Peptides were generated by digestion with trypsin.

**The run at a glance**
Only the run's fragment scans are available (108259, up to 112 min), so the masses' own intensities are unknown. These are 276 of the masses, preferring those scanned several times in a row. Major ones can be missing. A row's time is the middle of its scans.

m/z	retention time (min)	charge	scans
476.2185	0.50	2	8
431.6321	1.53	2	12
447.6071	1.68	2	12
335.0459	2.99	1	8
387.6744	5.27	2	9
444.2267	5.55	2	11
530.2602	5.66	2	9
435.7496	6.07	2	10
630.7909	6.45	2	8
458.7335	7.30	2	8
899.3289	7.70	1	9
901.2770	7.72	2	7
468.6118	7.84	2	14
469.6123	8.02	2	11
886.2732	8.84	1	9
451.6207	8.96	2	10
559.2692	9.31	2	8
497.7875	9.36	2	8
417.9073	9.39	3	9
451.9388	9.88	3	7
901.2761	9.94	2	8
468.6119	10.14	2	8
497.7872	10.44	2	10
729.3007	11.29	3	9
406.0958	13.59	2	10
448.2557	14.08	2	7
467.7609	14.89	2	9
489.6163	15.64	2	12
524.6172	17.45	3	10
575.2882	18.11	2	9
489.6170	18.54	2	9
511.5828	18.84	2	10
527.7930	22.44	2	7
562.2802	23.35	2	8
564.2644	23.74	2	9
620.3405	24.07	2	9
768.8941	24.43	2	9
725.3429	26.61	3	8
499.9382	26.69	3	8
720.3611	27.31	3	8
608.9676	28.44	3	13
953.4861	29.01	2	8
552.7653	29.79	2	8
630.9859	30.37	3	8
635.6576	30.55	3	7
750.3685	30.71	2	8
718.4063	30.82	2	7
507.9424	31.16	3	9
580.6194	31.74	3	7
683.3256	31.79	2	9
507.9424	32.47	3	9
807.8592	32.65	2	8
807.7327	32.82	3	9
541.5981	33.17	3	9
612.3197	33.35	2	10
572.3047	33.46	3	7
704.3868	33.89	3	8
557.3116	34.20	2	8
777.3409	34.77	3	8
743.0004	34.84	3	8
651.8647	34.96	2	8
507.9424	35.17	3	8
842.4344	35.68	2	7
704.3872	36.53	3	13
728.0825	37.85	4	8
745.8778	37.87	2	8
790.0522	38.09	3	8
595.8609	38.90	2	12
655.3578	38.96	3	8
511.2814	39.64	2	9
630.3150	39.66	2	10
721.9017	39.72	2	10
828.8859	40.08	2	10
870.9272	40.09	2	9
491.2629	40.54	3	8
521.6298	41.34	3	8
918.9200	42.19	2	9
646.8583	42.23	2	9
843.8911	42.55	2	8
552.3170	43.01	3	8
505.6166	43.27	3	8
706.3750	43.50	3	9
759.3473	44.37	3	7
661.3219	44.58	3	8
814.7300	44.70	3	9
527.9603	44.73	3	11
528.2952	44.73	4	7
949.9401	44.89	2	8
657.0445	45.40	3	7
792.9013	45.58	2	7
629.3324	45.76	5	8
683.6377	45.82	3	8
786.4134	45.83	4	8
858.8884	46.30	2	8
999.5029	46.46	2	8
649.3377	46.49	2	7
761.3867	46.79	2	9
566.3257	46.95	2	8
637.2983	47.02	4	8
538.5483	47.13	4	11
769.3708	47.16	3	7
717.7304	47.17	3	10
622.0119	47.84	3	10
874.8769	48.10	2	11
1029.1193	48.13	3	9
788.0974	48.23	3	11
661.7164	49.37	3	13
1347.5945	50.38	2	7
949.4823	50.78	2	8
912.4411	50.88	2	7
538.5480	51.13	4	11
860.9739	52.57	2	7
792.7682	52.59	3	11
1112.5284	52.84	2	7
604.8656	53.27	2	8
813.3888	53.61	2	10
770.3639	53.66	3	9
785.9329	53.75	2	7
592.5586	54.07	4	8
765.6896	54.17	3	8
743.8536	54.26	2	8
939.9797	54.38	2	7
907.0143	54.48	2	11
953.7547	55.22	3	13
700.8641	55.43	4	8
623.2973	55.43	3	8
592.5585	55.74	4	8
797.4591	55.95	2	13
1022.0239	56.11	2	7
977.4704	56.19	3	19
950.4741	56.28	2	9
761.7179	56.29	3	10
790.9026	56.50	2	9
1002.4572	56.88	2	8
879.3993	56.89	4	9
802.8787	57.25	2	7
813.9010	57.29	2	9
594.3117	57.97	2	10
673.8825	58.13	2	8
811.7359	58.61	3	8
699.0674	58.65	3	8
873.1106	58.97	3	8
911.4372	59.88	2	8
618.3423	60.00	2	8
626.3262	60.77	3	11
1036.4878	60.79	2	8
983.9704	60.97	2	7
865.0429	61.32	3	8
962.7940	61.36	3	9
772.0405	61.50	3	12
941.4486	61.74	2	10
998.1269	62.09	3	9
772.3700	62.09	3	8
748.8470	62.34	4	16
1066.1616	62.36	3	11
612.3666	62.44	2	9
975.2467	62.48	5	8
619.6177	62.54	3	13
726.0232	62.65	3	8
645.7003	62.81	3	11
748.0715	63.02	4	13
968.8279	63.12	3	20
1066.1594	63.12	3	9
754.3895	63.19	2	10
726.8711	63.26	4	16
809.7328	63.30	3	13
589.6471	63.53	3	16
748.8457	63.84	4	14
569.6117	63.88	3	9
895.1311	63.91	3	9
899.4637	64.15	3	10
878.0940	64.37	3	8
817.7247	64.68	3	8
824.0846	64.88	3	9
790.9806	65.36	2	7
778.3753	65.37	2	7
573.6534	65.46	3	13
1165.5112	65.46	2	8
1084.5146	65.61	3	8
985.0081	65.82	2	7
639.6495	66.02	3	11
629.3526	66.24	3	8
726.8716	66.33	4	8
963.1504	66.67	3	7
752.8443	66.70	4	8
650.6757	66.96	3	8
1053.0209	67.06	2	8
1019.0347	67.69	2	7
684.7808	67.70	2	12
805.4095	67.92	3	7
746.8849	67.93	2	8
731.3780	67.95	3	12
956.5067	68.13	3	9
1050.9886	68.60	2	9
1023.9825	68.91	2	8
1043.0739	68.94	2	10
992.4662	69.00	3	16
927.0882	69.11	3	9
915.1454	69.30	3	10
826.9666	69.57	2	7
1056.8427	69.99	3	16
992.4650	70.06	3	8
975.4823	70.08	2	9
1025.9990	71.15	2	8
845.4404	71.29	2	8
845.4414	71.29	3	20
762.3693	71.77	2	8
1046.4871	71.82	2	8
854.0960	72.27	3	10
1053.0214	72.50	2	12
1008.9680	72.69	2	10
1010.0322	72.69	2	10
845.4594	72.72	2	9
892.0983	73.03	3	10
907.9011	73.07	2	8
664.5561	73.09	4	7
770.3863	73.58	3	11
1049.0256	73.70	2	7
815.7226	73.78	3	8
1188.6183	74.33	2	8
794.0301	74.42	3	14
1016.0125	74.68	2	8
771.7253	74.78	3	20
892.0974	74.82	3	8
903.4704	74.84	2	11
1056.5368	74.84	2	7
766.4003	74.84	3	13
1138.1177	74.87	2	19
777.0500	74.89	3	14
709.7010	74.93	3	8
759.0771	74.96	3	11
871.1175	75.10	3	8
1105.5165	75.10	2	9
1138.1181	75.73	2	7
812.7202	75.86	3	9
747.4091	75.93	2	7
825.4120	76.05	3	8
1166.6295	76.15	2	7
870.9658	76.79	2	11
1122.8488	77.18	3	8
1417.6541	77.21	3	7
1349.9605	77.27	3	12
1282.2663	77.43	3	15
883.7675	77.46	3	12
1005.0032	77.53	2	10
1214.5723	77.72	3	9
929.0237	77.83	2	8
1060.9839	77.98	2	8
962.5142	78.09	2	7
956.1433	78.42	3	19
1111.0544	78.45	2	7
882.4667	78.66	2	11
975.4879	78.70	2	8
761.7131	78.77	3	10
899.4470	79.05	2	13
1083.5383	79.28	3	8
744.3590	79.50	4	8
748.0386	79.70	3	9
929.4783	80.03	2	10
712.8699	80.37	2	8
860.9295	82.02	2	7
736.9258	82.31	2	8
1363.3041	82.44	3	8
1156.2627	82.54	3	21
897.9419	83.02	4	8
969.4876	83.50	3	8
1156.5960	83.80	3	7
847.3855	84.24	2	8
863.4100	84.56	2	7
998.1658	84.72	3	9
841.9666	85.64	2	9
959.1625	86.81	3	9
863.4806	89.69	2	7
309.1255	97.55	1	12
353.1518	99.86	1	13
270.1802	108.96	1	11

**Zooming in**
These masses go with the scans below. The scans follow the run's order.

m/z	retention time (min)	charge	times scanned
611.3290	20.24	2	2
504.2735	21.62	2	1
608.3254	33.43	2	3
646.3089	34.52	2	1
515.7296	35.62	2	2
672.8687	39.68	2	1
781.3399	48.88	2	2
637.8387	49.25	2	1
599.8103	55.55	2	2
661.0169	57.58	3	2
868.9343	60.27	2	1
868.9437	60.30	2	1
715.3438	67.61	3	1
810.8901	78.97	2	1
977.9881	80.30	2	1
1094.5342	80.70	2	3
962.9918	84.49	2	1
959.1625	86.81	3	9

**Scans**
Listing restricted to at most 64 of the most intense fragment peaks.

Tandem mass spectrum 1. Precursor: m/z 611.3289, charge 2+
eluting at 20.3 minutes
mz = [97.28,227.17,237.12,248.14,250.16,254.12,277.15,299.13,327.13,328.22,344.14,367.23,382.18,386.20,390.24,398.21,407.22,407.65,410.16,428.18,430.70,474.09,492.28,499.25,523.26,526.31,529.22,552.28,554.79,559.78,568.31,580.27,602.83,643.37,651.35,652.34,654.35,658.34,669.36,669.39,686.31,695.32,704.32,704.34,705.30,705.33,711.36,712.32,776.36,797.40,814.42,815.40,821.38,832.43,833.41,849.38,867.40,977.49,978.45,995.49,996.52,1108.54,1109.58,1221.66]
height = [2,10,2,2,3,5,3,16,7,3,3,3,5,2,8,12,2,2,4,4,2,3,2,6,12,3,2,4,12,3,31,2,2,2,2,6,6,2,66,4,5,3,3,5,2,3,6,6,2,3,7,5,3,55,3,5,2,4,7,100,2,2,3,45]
Peak annotations: -
Sequence: not identified

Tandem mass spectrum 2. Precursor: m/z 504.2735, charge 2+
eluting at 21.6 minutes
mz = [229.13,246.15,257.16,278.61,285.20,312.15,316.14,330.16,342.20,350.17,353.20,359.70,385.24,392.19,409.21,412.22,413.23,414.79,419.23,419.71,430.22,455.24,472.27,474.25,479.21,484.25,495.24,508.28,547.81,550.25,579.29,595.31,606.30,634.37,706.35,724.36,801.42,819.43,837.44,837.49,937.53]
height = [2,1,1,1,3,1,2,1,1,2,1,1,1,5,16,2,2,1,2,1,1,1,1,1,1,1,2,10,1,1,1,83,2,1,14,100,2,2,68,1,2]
Peak annotations: [(229.13, "y2-NH3"), (246.15, "y2"), (342.20, "int VIE"), (350.17, "int SVY"), (385.24, "a4"), (392.19, "y3-NH3"), (409.21, "y3"), (413.23, "b4"), (419.23, "y7++"), (479.21, "int ESVY"), (508.28, "y4"), (595.31, "y5"), (706.35, "y6-H2O"), (724.36, "y6"), (819.43, "y7-H2O"), (837.44, "y7")]
Sequence: AVIESVYAR
Confidence: 99%

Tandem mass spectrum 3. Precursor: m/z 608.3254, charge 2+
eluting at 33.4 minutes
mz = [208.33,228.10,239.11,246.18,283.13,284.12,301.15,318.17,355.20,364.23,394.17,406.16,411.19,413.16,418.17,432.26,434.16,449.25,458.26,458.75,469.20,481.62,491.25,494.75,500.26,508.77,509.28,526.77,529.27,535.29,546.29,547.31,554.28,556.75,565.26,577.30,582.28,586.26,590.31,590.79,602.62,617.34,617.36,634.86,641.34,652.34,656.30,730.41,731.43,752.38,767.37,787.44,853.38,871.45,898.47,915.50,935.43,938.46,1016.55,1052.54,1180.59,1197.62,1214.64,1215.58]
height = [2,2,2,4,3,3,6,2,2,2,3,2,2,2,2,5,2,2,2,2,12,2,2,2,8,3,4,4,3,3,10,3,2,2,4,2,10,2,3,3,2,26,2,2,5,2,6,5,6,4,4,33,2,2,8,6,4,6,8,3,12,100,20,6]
Peak annotations: [(246.18, "y2"), (283.13, "b3-H2O"), (284.12, "b3-NH3"), (301.15, "b3"), (411.19, "b4-H2O"), (432.26, "y3"), (458.26, "y8++"), (469.20, "b5-NH3"), (500.26, "y9-NH3++"), (508.77, "y9++"), (529.27, "y4-NH3"), (535.29, "y10-H2O++"), (546.29, "y4"), (582.28, "b6-NH3"), (617.34, "y5"), (652.34, "b7-H2O"), (730.41, "y6"), (767.37, "b8-NH3"), (787.44, "y7"), (898.47, "y8-NH3"), (915.50, "y8"), (1016.55, "y9")]
Sequence: QATQGLANWVK
Confidence: 99%

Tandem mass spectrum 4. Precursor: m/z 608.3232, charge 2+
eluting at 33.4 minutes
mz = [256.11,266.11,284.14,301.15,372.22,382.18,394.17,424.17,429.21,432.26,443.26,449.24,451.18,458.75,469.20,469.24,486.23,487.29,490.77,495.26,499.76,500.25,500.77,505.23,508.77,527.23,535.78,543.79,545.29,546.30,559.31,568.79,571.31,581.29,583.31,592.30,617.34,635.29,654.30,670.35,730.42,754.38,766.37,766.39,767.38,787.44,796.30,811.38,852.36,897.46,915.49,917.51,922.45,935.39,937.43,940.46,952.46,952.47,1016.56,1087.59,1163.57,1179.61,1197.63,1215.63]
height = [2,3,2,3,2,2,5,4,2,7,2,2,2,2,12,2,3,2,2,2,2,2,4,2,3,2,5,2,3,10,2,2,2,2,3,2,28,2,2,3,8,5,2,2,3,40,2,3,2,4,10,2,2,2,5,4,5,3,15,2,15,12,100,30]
Same precursor as scan 3 and at about the same time. Recurring here: scan 3's y3, y4, y5, y6, y7, y8, y9 and y9++.
Peak annotations: [(301.15, "b3"), (429.21, "b4"), (432.26, "y3"), (469.20, "b5-NH3"), (486.23, "b5"), (500.25, "y9-NH3++"), (508.77, "y9++"), (535.78, "y10-NH3++"), (546.30, "y4"), (581.29, "b6-H2O"), (617.34, "y5"), (670.35, "b7"), (730.42, "y6"), (766.39, "b8-H2O"), (767.38, "b8-NH3"), (787.44, "y7"), (915.49, "y8"), (952.46, "b9-H2O"), (1016.56, "y9"), (1087.59, "y10")]
Sequence: QATQGLANWVK
Confidence: 99%

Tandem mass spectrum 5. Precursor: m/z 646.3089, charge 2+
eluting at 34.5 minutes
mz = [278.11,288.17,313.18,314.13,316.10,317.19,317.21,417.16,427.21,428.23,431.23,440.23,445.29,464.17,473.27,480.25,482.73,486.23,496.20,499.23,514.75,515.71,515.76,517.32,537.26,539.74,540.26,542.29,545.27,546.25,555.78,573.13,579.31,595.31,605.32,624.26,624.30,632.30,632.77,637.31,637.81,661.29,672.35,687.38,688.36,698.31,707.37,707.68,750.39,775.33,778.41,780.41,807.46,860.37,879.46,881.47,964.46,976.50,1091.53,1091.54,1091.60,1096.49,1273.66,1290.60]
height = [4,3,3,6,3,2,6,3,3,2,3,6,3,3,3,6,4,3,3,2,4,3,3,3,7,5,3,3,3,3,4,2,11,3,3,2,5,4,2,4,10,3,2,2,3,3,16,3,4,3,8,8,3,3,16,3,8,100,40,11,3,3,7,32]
Peak annotations: [(317.21, "y3"), (440.23, "y8++"), (480.25, "y9-NH3++"), (496.20, "b5-H2O"), (537.26, "y10-H2O++"), (545.27, "int PTAQF"), (579.31, "y5"), (637.31, "prec-H2O++"), (707.37, "y6"), (778.41, "y7"), (860.37, "b8"), (879.46, "y8"), (976.50, "y9"), (1091.54, "y10")]
Sequence: AEDPTAQFDGLK
Confidence: 99%

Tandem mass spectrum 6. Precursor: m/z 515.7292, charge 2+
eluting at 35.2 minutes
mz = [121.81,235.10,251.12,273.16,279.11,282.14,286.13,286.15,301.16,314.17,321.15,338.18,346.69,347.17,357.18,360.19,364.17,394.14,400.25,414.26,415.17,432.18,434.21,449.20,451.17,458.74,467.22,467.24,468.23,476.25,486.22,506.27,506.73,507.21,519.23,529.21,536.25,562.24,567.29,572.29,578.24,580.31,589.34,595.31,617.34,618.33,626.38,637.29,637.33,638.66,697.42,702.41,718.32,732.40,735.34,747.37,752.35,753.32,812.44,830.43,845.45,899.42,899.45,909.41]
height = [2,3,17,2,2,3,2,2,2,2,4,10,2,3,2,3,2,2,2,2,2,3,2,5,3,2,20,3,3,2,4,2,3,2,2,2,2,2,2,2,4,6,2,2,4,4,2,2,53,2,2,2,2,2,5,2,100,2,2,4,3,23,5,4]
Peak annotations: [(251.12, "a2"), (279.11, "b2"), (282.14, "y4-NH3++"), (338.18, "y2"), (394.14, "b3"), (451.17, "b4"), (467.22, "y3"), (506.73, "prec-H2O++"), (507.21, "prec-NH3++"), (580.31, "y4"), (637.33, "y5"), (735.34, "y6-NH3"), (752.35, "y6"), (899.42, "y7")]
Sequence: MFDGIEYR
Confidence: 99%

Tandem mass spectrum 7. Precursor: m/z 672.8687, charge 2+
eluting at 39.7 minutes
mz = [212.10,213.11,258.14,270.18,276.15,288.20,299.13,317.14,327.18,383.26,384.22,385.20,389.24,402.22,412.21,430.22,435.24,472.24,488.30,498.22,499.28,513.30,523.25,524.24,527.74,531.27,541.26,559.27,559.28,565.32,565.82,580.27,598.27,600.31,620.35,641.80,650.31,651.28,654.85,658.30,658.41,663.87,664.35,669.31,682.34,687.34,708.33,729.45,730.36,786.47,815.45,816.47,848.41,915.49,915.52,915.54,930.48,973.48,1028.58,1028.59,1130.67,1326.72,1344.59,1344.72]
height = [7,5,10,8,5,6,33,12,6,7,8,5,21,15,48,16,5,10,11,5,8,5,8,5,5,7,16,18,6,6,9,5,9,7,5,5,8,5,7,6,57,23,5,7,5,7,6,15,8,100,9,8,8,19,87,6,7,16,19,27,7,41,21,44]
Peak annotations: [(258.14, "y2-H2O"), (276.15, "y2"), (299.13, "b4-H2O"), (317.14, "b4"), (383.26, "int GIVI"), (389.24, "y3"), (412.21, "b5-H2O"), (430.22, "b5"), (488.30, "y4"), (531.27, "a6"), (541.26, "b6-H2O"), (559.27, "b6"), (565.32, "y11++"), (598.27, "b7-H2O"), (620.35, "y13-H2O++"), (658.41, "y6"), (663.87, "prec-H2O++"), (664.35, "prec-NH3++"), (669.31, "b8-H2O"), (687.34, "b8"), (729.45, "y7"), (786.47, "y8"), (915.52, "y9"), (1028.59, "y10"), (1344.72, "prec")]
Sequence: SGATLEGAGIVIEK
Confidence: 99%

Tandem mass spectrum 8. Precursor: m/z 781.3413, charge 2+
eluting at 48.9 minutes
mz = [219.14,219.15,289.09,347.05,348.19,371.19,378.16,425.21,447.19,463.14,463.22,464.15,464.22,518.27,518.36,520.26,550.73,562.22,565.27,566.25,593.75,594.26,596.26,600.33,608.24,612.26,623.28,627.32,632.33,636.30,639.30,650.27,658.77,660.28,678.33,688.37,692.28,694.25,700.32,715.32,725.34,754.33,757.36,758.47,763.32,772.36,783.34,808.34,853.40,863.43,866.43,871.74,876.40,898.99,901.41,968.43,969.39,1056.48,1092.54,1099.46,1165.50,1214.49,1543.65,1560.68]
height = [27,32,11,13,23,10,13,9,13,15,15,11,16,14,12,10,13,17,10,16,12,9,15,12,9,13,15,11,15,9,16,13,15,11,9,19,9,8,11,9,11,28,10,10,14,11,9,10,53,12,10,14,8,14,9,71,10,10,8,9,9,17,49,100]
Peak annotations: [(219.15, "a2"), (348.19, "b3"), (425.21, "y3"), (447.19, "int VTDM"), (463.14, "int TDMD"), (463.22, "b4"), (594.26, "b5"), (639.30, "y5"), (754.33, "y6"), (808.34, "b7"), (853.40, "y7"), (968.43, "y8"), (1099.46, "y9"), (1214.49, "y10")]
Sequence: FVTDMDVDDVSYR
Confidence: 99%

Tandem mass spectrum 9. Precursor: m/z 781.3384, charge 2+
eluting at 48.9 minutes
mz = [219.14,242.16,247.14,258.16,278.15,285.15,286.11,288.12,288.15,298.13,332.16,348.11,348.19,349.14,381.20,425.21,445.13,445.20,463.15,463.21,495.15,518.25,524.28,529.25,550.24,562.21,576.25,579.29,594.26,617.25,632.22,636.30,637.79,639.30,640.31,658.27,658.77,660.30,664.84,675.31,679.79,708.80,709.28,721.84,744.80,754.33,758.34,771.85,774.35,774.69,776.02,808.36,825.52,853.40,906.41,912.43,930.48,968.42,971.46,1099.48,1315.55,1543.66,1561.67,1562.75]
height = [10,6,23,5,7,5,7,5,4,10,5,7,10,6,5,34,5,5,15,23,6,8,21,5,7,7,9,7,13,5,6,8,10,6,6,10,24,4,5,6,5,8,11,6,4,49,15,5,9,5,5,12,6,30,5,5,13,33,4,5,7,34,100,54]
Same precursor as scan 8 and at about the same time. Recurring here: scan 8's b5, b7, y3, y5, y6, y7, y8 and y9.
Peak annotations: [(247.14, "b2"), (348.19, "b3"), (425.21, "y3"), (445.20, "b4-H2O"), (463.15, "int TDMD"), (463.21, "b4"), (524.28, "y4"), (550.24, "y9++"), (576.25, "b5-H2O"), (594.26, "b5"), (639.30, "y5"), (658.27, "y11++"), (709.28, "b6"), (754.33, "y6"), (808.36, "b7"), (853.40, "y7"), (968.42, "y8"), (1099.48, "y9"), (1315.55, "y11"), (1561.67, "prec")]
Sequence: FVTDMDVDDVSYR
Confidence: 99%

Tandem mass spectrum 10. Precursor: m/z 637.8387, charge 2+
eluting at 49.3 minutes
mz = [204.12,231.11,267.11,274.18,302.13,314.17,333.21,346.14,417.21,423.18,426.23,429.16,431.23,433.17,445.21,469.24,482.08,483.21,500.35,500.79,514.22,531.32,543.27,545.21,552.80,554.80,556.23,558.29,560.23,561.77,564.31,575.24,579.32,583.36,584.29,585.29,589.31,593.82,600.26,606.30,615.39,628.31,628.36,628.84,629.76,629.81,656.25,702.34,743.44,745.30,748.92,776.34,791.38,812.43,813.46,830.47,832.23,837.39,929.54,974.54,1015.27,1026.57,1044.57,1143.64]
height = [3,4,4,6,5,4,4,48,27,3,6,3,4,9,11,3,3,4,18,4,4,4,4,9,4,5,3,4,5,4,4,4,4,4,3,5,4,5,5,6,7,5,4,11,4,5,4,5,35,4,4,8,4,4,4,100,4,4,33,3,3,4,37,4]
Peak annotations: [(274.18, "y2"), (346.14, "b3"), (445.21, "b4"), (500.35, "y4"), (514.22, "b5-H2O"), (615.39, "y5"), (628.84, "prec-H2O++"), (743.44, "y6"), (813.46, "y7-NH3"), (830.47, "y7"), (929.54, "y8"), (1026.57, "y9-H2O"), (1044.57, "y9"), (1143.64, "y10")]
Sequence: MVDVSQDLIVR
Confidence: 99%

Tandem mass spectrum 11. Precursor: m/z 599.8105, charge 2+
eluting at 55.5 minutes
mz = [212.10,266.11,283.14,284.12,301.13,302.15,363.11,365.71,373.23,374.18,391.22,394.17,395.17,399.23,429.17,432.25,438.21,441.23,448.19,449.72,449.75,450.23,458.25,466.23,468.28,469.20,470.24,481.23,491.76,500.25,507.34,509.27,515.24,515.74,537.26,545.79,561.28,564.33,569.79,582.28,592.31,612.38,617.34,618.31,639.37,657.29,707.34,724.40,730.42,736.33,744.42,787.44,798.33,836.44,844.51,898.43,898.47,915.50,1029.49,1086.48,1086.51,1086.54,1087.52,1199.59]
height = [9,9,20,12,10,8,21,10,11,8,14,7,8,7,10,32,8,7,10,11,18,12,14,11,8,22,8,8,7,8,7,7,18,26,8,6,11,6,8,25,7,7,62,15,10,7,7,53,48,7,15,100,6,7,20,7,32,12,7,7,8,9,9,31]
Against scan 4, this peptide measures about 17.03 Da lighter. Recurring here: that scan's y3, y5, y6, y7 and y8. Moved by the same mass: that scan's b3 to 284.12, b5 to 469.20.
Peak annotations: [(266.11, "b3-H2O"), (284.12, "b3"), (365.71, "y6++"), (394.17, "b4-H2O"), (432.25, "y3"), (458.25, "y8++"), (469.20, "b5"), (500.25, "y9-NH3++"), (582.28, "b6"), (617.34, "y5"), (730.42, "y6"), (787.44, "y7"), (898.47, "y8-NH3"), (915.50, "y8")]
Sequence: (-17.03)-QATQGLANWVK
Confidence: 99%

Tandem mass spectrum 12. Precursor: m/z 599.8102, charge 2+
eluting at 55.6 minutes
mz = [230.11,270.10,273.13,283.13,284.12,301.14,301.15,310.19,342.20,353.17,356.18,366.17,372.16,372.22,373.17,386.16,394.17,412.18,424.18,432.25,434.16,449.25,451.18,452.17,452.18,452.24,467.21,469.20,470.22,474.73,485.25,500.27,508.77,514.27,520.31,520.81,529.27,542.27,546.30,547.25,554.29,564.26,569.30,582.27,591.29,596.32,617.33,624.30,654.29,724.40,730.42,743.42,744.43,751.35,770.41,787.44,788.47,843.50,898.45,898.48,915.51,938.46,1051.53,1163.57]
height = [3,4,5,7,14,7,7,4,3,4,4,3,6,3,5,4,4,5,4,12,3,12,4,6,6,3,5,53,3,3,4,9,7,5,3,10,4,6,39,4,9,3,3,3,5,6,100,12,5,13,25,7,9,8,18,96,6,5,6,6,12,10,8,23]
Same precursor as scan 11 and at about the same time. Recurring here: scan 11's b3, b5, b6, y3, y5, y6, y7 and y8.
Peak annotations: [(230.11, "int TQ"), (284.12, "b3"), (372.16, "int ANW"), (394.17, "b4-H2O"), (412.18, "b4"), (432.25, "y3"), (451.18, "b5-H2O"), (452.18, "b5-NH3"), (469.20, "b5"), (485.25, "int LANW"), (500.27, "y9-NH3++"), (508.77, "y9++"), (529.27, "y4-NH3"), (546.30, "y4"), (554.29, "a6"), (564.26, "b6-H2O"), (582.27, "b6"), (591.29, "prec-NH3++"), (617.33, "y5"), (730.42, "y6"), (770.41, "y7-NH3"), (787.44, "y7"), (898.48, "y8-NH3"), (915.51, "y8")]
Sequence: (-17.03)-QATQGLANWVK
Confidence: 99%

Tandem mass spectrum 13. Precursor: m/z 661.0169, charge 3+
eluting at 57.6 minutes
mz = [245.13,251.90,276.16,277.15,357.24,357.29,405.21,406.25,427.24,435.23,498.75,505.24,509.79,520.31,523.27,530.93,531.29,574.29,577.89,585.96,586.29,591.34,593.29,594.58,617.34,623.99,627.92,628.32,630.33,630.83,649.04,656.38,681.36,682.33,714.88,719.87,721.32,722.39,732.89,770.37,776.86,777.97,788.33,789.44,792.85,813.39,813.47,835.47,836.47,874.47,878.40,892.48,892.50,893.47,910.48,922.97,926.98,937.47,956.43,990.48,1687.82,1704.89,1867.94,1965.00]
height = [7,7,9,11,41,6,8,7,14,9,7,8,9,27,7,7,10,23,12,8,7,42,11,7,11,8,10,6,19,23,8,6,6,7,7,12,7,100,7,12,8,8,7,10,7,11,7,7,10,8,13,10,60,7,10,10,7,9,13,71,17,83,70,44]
Peak annotations: -
Sequence: no reliable match

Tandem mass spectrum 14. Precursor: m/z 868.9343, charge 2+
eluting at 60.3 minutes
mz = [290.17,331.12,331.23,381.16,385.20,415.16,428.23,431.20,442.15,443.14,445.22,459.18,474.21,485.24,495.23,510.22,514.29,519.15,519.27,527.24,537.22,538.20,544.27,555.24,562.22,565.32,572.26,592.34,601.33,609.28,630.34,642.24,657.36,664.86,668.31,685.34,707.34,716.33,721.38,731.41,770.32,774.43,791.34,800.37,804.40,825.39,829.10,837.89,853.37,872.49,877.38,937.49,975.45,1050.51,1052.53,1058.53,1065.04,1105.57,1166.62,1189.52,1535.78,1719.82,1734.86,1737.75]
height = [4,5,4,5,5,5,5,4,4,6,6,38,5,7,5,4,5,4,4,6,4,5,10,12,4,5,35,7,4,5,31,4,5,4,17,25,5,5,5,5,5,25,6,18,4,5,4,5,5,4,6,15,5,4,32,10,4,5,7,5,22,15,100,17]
Peak annotations: [(331.12, "int TND"), (331.23, "y3"), (442.15, "b4-NH3"), (459.18, "b4"), (555.24, "b5-NH3"), (572.26, "b5"), (668.31, "b6-NH3"), (685.34, "b6"), (774.43, "y7"), (800.37, "b7"), (937.49, "y8"), (1052.53, "y9"), (1535.78, "y13")]
Sequence: SNQELIDYTNDLIAK
Confidence: 98%

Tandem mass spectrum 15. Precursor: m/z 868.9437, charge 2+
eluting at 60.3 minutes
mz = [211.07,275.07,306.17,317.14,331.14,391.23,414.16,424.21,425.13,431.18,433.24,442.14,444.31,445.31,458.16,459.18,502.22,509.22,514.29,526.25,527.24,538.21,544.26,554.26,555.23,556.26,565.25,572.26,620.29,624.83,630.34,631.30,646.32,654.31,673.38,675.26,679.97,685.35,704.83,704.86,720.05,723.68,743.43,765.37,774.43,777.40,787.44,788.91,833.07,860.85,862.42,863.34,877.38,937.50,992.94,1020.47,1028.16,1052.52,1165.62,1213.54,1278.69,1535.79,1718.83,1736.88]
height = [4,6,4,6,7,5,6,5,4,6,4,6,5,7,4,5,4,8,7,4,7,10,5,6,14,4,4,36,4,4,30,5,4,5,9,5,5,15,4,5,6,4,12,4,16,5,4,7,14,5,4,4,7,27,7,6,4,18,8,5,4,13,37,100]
The same precursor as scan 14 and at about the same time. Shared peaks include scan 14's b4, b5, b6, y7, y8, y9 and y13.
Peak annotations: [(444.31, "y4"), (459.18, "b4"), (554.26, "b5-H2O"), (555.23, "b5-NH3"), (572.26, "b5"), (673.38, "y6"), (685.35, "b6"), (774.43, "y7"), (937.50, "y8"), (1052.52, "y9"), (1165.62, "y10"), (1278.69, "y11"), (1535.79, "y13")]
Sequence: SNQELIDYTNDLIAK
Confidence: 90%

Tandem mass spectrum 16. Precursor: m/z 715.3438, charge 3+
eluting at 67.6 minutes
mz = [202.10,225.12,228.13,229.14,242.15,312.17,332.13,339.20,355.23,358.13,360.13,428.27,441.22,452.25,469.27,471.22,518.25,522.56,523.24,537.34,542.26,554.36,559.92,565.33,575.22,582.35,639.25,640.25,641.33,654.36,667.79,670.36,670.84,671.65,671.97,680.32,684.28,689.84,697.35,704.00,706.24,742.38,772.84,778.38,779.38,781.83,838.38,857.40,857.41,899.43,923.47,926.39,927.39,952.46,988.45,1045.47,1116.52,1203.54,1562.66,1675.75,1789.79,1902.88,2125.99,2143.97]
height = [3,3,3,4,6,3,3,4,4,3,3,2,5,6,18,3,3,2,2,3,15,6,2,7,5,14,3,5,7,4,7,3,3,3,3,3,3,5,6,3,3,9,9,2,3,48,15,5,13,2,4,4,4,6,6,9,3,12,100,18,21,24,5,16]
Peak annotations: [(441.22, "y3"), (523.24, "y9++"), (542.26, "y4"), (641.33, "y5"), (667.79, "y12++"), (742.38, "y6"), (772.84, "y14-H2O++"), (781.83, "y14++"), (838.38, "y15++"), (857.41, "y7"), (988.45, "y8"), (1045.47, "y9"), (1116.52, "y10"), (1203.54, "y11"), (1562.66, "y14"), (1675.75, "y15"), (1789.79, "y16"), (1902.88, "y17")]
Sequence: IKLNIPMMSAGMDTVTEHR
Confidence: 90%

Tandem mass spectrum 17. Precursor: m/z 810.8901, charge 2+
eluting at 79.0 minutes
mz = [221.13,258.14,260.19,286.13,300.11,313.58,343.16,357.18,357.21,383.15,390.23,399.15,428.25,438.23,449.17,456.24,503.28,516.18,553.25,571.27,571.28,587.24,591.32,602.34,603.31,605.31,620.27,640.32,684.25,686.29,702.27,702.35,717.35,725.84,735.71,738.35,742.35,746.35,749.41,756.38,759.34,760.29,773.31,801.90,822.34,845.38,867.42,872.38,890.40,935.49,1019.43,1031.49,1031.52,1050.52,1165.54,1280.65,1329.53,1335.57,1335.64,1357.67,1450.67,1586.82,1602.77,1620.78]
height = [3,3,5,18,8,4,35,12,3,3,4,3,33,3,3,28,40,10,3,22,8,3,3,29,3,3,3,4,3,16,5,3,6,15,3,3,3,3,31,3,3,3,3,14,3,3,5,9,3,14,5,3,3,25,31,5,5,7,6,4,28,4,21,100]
Peak annotations: [(260.19, "y2"), (286.13, "b3"), (343.16, "b4"), (357.18, "int NEL"), (428.25, "a5"), (438.23, "b5-H2O"), (456.24, "b5"), (503.28, "y4"), (553.25, "b6-H2O"), (571.27, "b6"), (602.34, "y5"), (686.29, "b7"), (725.84, "y12++"), (749.41, "y6"), (801.90, "prec-H2O++"), (872.38, "b8"), (935.49, "y7"), (1019.43, "b9"), (1050.52, "y8"), (1165.54, "y9"), (1335.64, "y11"), (1450.67, "y12"), (1620.78, "prec")]
Sequence: AVDGIDDWFVNELK
Confidence: 99%

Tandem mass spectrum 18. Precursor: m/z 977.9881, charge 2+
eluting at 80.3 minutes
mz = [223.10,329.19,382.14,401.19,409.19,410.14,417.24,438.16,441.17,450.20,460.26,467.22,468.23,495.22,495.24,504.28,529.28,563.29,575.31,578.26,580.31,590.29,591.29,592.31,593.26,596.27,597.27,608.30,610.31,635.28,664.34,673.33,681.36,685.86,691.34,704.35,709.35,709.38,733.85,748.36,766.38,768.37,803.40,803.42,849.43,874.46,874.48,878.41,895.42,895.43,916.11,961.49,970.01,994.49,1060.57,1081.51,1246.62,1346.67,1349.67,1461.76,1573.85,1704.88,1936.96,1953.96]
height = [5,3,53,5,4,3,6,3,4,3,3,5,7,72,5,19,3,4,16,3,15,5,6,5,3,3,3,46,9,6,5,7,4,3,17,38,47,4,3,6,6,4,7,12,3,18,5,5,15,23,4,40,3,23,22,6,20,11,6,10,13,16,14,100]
Peak annotations: [(223.10, "a2"), (382.14, "b3"), (495.22, "b4"), (504.28, "y4"), (575.31, "y5"), (580.31, "a5"), (590.29, "b5-H2O"), (608.30, "b5"), (681.36, "a6"), (691.34, "b6-H2O"), (704.35, "y6"), (709.35, "b6"), (748.36, "b7-H2O"), (766.38, "b7"), (803.42, "y7"), (874.46, "y8"), (895.42, "b8"), (961.49, "y9"), (994.49, "b9"), (1060.57, "y10"), (1081.51, "b10"), (1246.62, "y12"), (1573.85, "y15"), (1704.88, "y16")]
Sequence: SYMLLTGEVSAVEASIER
Confidence: 99%

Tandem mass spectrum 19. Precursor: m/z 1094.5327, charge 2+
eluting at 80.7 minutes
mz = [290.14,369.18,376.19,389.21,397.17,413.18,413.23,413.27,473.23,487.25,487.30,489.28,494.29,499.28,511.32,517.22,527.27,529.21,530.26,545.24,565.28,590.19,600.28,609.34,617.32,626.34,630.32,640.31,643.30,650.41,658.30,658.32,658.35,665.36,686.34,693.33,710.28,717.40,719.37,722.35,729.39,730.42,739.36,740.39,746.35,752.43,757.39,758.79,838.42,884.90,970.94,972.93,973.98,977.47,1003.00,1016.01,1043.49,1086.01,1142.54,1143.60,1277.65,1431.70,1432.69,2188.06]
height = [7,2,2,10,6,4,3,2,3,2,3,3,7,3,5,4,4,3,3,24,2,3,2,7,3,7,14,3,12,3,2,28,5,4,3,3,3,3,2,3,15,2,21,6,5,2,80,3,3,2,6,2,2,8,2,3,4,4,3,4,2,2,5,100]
Peak annotations: [(290.14, "y2"), (389.21, "y3"), (545.24, "b5"), (630.32, "a6"), (640.31, "b6-H2O"), (658.32, "b6"), (729.39, "a7"), (757.39, "b7"), (977.47, "y8"), (1086.01, "prec-NH3++"), (1431.70, "y12"), (2188.06, "prec")]
Sequence: MDQGLLVPDELTC(+57.02)DLVVDR
Confidence: 40%
Close rivals: something else, 60%

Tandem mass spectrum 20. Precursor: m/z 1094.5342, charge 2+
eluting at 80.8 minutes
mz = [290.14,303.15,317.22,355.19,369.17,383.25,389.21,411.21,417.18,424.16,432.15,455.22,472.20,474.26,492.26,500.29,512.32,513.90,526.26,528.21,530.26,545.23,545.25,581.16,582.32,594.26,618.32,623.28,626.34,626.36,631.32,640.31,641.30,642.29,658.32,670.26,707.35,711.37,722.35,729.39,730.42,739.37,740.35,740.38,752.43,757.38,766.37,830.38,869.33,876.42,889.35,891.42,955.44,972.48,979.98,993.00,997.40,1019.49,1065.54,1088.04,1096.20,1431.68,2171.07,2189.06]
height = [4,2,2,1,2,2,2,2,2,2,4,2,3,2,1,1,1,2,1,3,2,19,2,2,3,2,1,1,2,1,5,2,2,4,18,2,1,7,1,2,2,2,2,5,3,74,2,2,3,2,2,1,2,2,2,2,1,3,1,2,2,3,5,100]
Peak annotations: [(290.14, "y2"), (389.21, "y3"), (432.15, "b4"), (528.21, "b5-NH3"), (545.23, "b5"), (640.31, "b6-H2O"), (641.30, "b6-NH3"), (658.32, "b6"), (707.35, "y12-H2O++"), (729.39, "a7"), (739.37, "b7-H2O"), (740.35, "b7-NH3"), (757.38, "b7"), (876.42, "y7"), (1431.68, "y12")]
Sequence: MDQGLLVPDELTC(+57.02)DLVVDR
Confidence: 85%
Close rivals: something else, 15%

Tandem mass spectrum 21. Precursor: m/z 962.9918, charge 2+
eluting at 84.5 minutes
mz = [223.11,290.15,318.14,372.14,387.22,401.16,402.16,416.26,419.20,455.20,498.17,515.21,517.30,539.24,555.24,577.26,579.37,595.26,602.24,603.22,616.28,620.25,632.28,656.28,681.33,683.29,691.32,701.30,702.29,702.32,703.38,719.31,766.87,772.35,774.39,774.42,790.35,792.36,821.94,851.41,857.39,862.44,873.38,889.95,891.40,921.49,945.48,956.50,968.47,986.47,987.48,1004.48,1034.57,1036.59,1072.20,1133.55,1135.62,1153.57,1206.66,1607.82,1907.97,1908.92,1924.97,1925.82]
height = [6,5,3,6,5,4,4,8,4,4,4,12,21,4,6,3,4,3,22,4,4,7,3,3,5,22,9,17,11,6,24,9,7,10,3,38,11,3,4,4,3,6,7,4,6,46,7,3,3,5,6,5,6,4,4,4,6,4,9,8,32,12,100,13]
Peak annotations: [(416.26, "y4"), (515.21, "b5-H2O"), (602.24, "b6-H2O"), (603.22, "b6-NH3"), (620.25, "b6"), (691.32, "a7"), (701.30, "b7-H2O"), (702.29, "b7-NH3"), (703.38, "y6"), (719.31, "b7"), (772.35, "b8-H2O"), (774.42, "y7"), (790.35, "b8"), (873.38, "b9-H2O"), (889.95, "y17-NH3++"), (891.40, "b9"), (921.49, "y8"), (986.47, "b10-H2O"), (987.48, "b10-H2O M+1"), (1004.48, "b10"), (1034.57, "y9"), (1133.55, "b11-H2O"), (1135.62, "y10"), (1206.66, "y11"), (1924.97, "prec")]
Sequence: ETSTNSVATIFAWTGALR
Confidence: 90%

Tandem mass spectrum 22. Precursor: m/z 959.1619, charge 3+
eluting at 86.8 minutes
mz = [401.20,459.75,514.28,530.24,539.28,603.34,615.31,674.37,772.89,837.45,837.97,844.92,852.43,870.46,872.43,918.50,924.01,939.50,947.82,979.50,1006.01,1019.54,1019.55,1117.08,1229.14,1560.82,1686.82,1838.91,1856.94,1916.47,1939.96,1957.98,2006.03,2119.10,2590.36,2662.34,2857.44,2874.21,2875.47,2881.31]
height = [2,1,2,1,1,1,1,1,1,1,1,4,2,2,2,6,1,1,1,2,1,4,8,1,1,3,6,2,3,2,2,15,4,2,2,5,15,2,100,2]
Peak annotations: [(401.20, "b4"), (459.75, "y9++"), (514.28, "b5"), (603.34, "y6"), (674.37, "y7"), (852.43, "b8-H2O"), (870.46, "b8"), (872.43, "b16++"), (918.50, "y9"), (979.50, "b18++"), (1019.55, "y10"), (1117.08, "y21++"), (1229.14, "b23++"), (1560.82, "y15"), (1686.82, "b15"), (1838.91, "b17-H2O"), (1856.94, "b17"), (1939.96, "b18-H2O"), (1957.98, "b18"), (2006.03, "y19"), (2119.10, "y20"), (2590.36, "y24"), (2875.47, "prec")]
Sequence: TLADLENIC(+57.02)ATLKENGITPFALANASK
Confidence: 99%

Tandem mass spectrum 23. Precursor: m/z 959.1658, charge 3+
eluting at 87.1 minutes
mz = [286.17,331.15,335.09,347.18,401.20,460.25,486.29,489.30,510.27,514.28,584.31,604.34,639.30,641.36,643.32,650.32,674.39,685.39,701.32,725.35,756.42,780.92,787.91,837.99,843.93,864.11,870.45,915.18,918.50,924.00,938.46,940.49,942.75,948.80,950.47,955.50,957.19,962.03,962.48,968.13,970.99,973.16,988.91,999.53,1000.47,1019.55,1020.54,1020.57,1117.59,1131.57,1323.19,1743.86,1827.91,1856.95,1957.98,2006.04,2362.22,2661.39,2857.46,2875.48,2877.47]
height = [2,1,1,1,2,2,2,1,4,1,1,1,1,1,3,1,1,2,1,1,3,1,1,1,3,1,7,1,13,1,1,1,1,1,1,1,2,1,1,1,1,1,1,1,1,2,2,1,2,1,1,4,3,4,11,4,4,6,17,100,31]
The same precursor as scan 22 and at about the same time. Recurring here: that scan's b4, b8, b17, b18, y7, y9, y10 and y19.
Peak annotations: [(286.17, "b3"), (401.20, "b4"), (510.27, "y10++"), (643.32, "b6"), (674.39, "y7"), (780.92, "y15++"), (843.93, "b15++"), (864.11, "y24+++"), (870.45, "b8"), (918.50, "y9"), (970.99, "b18-NH3++"), (1019.55, "y10"), (1743.86, "b16"), (1856.95, "b17"), (1957.98, "b18"), (2006.04, "y19"), (2362.22, "y22"), (2661.39, "y25"), (2875.48, "prec")]
Sequence: TLADLENIC(+57.02)ATLKENGITPFALANASK
Confidence: 90%

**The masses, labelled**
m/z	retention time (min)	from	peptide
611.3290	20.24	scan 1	no label
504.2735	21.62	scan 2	AVIESVYAR
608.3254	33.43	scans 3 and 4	QATQGLANWVK
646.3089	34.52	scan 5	AEDPTAQFDGLK
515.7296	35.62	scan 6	MFDGIEYR
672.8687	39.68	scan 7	SGATLEGAGIVIEK
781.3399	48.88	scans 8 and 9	FVTDMDVDDVSYR
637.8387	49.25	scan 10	MVDVSQDLIVR
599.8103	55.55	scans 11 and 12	(-17.03)-QATQGLANWVK
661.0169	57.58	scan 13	no label
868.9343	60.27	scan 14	SNQELIDYTNDLIAK
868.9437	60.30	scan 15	SNQELIDYTNDLIAK
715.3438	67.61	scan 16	IKLNIPMMSAGMDTVTEHR
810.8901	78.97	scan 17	AVDGIDDWFVNELK
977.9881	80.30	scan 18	SYMLLTGEVSAVEASIER
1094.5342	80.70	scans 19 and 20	MDQGLLVPDELTC(+57.02)DLVVDR
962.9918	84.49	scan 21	ETSTNSVATIFAWTGALR
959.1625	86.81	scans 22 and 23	TLADLENIC(+57.02)ATLKENGITPFALANASK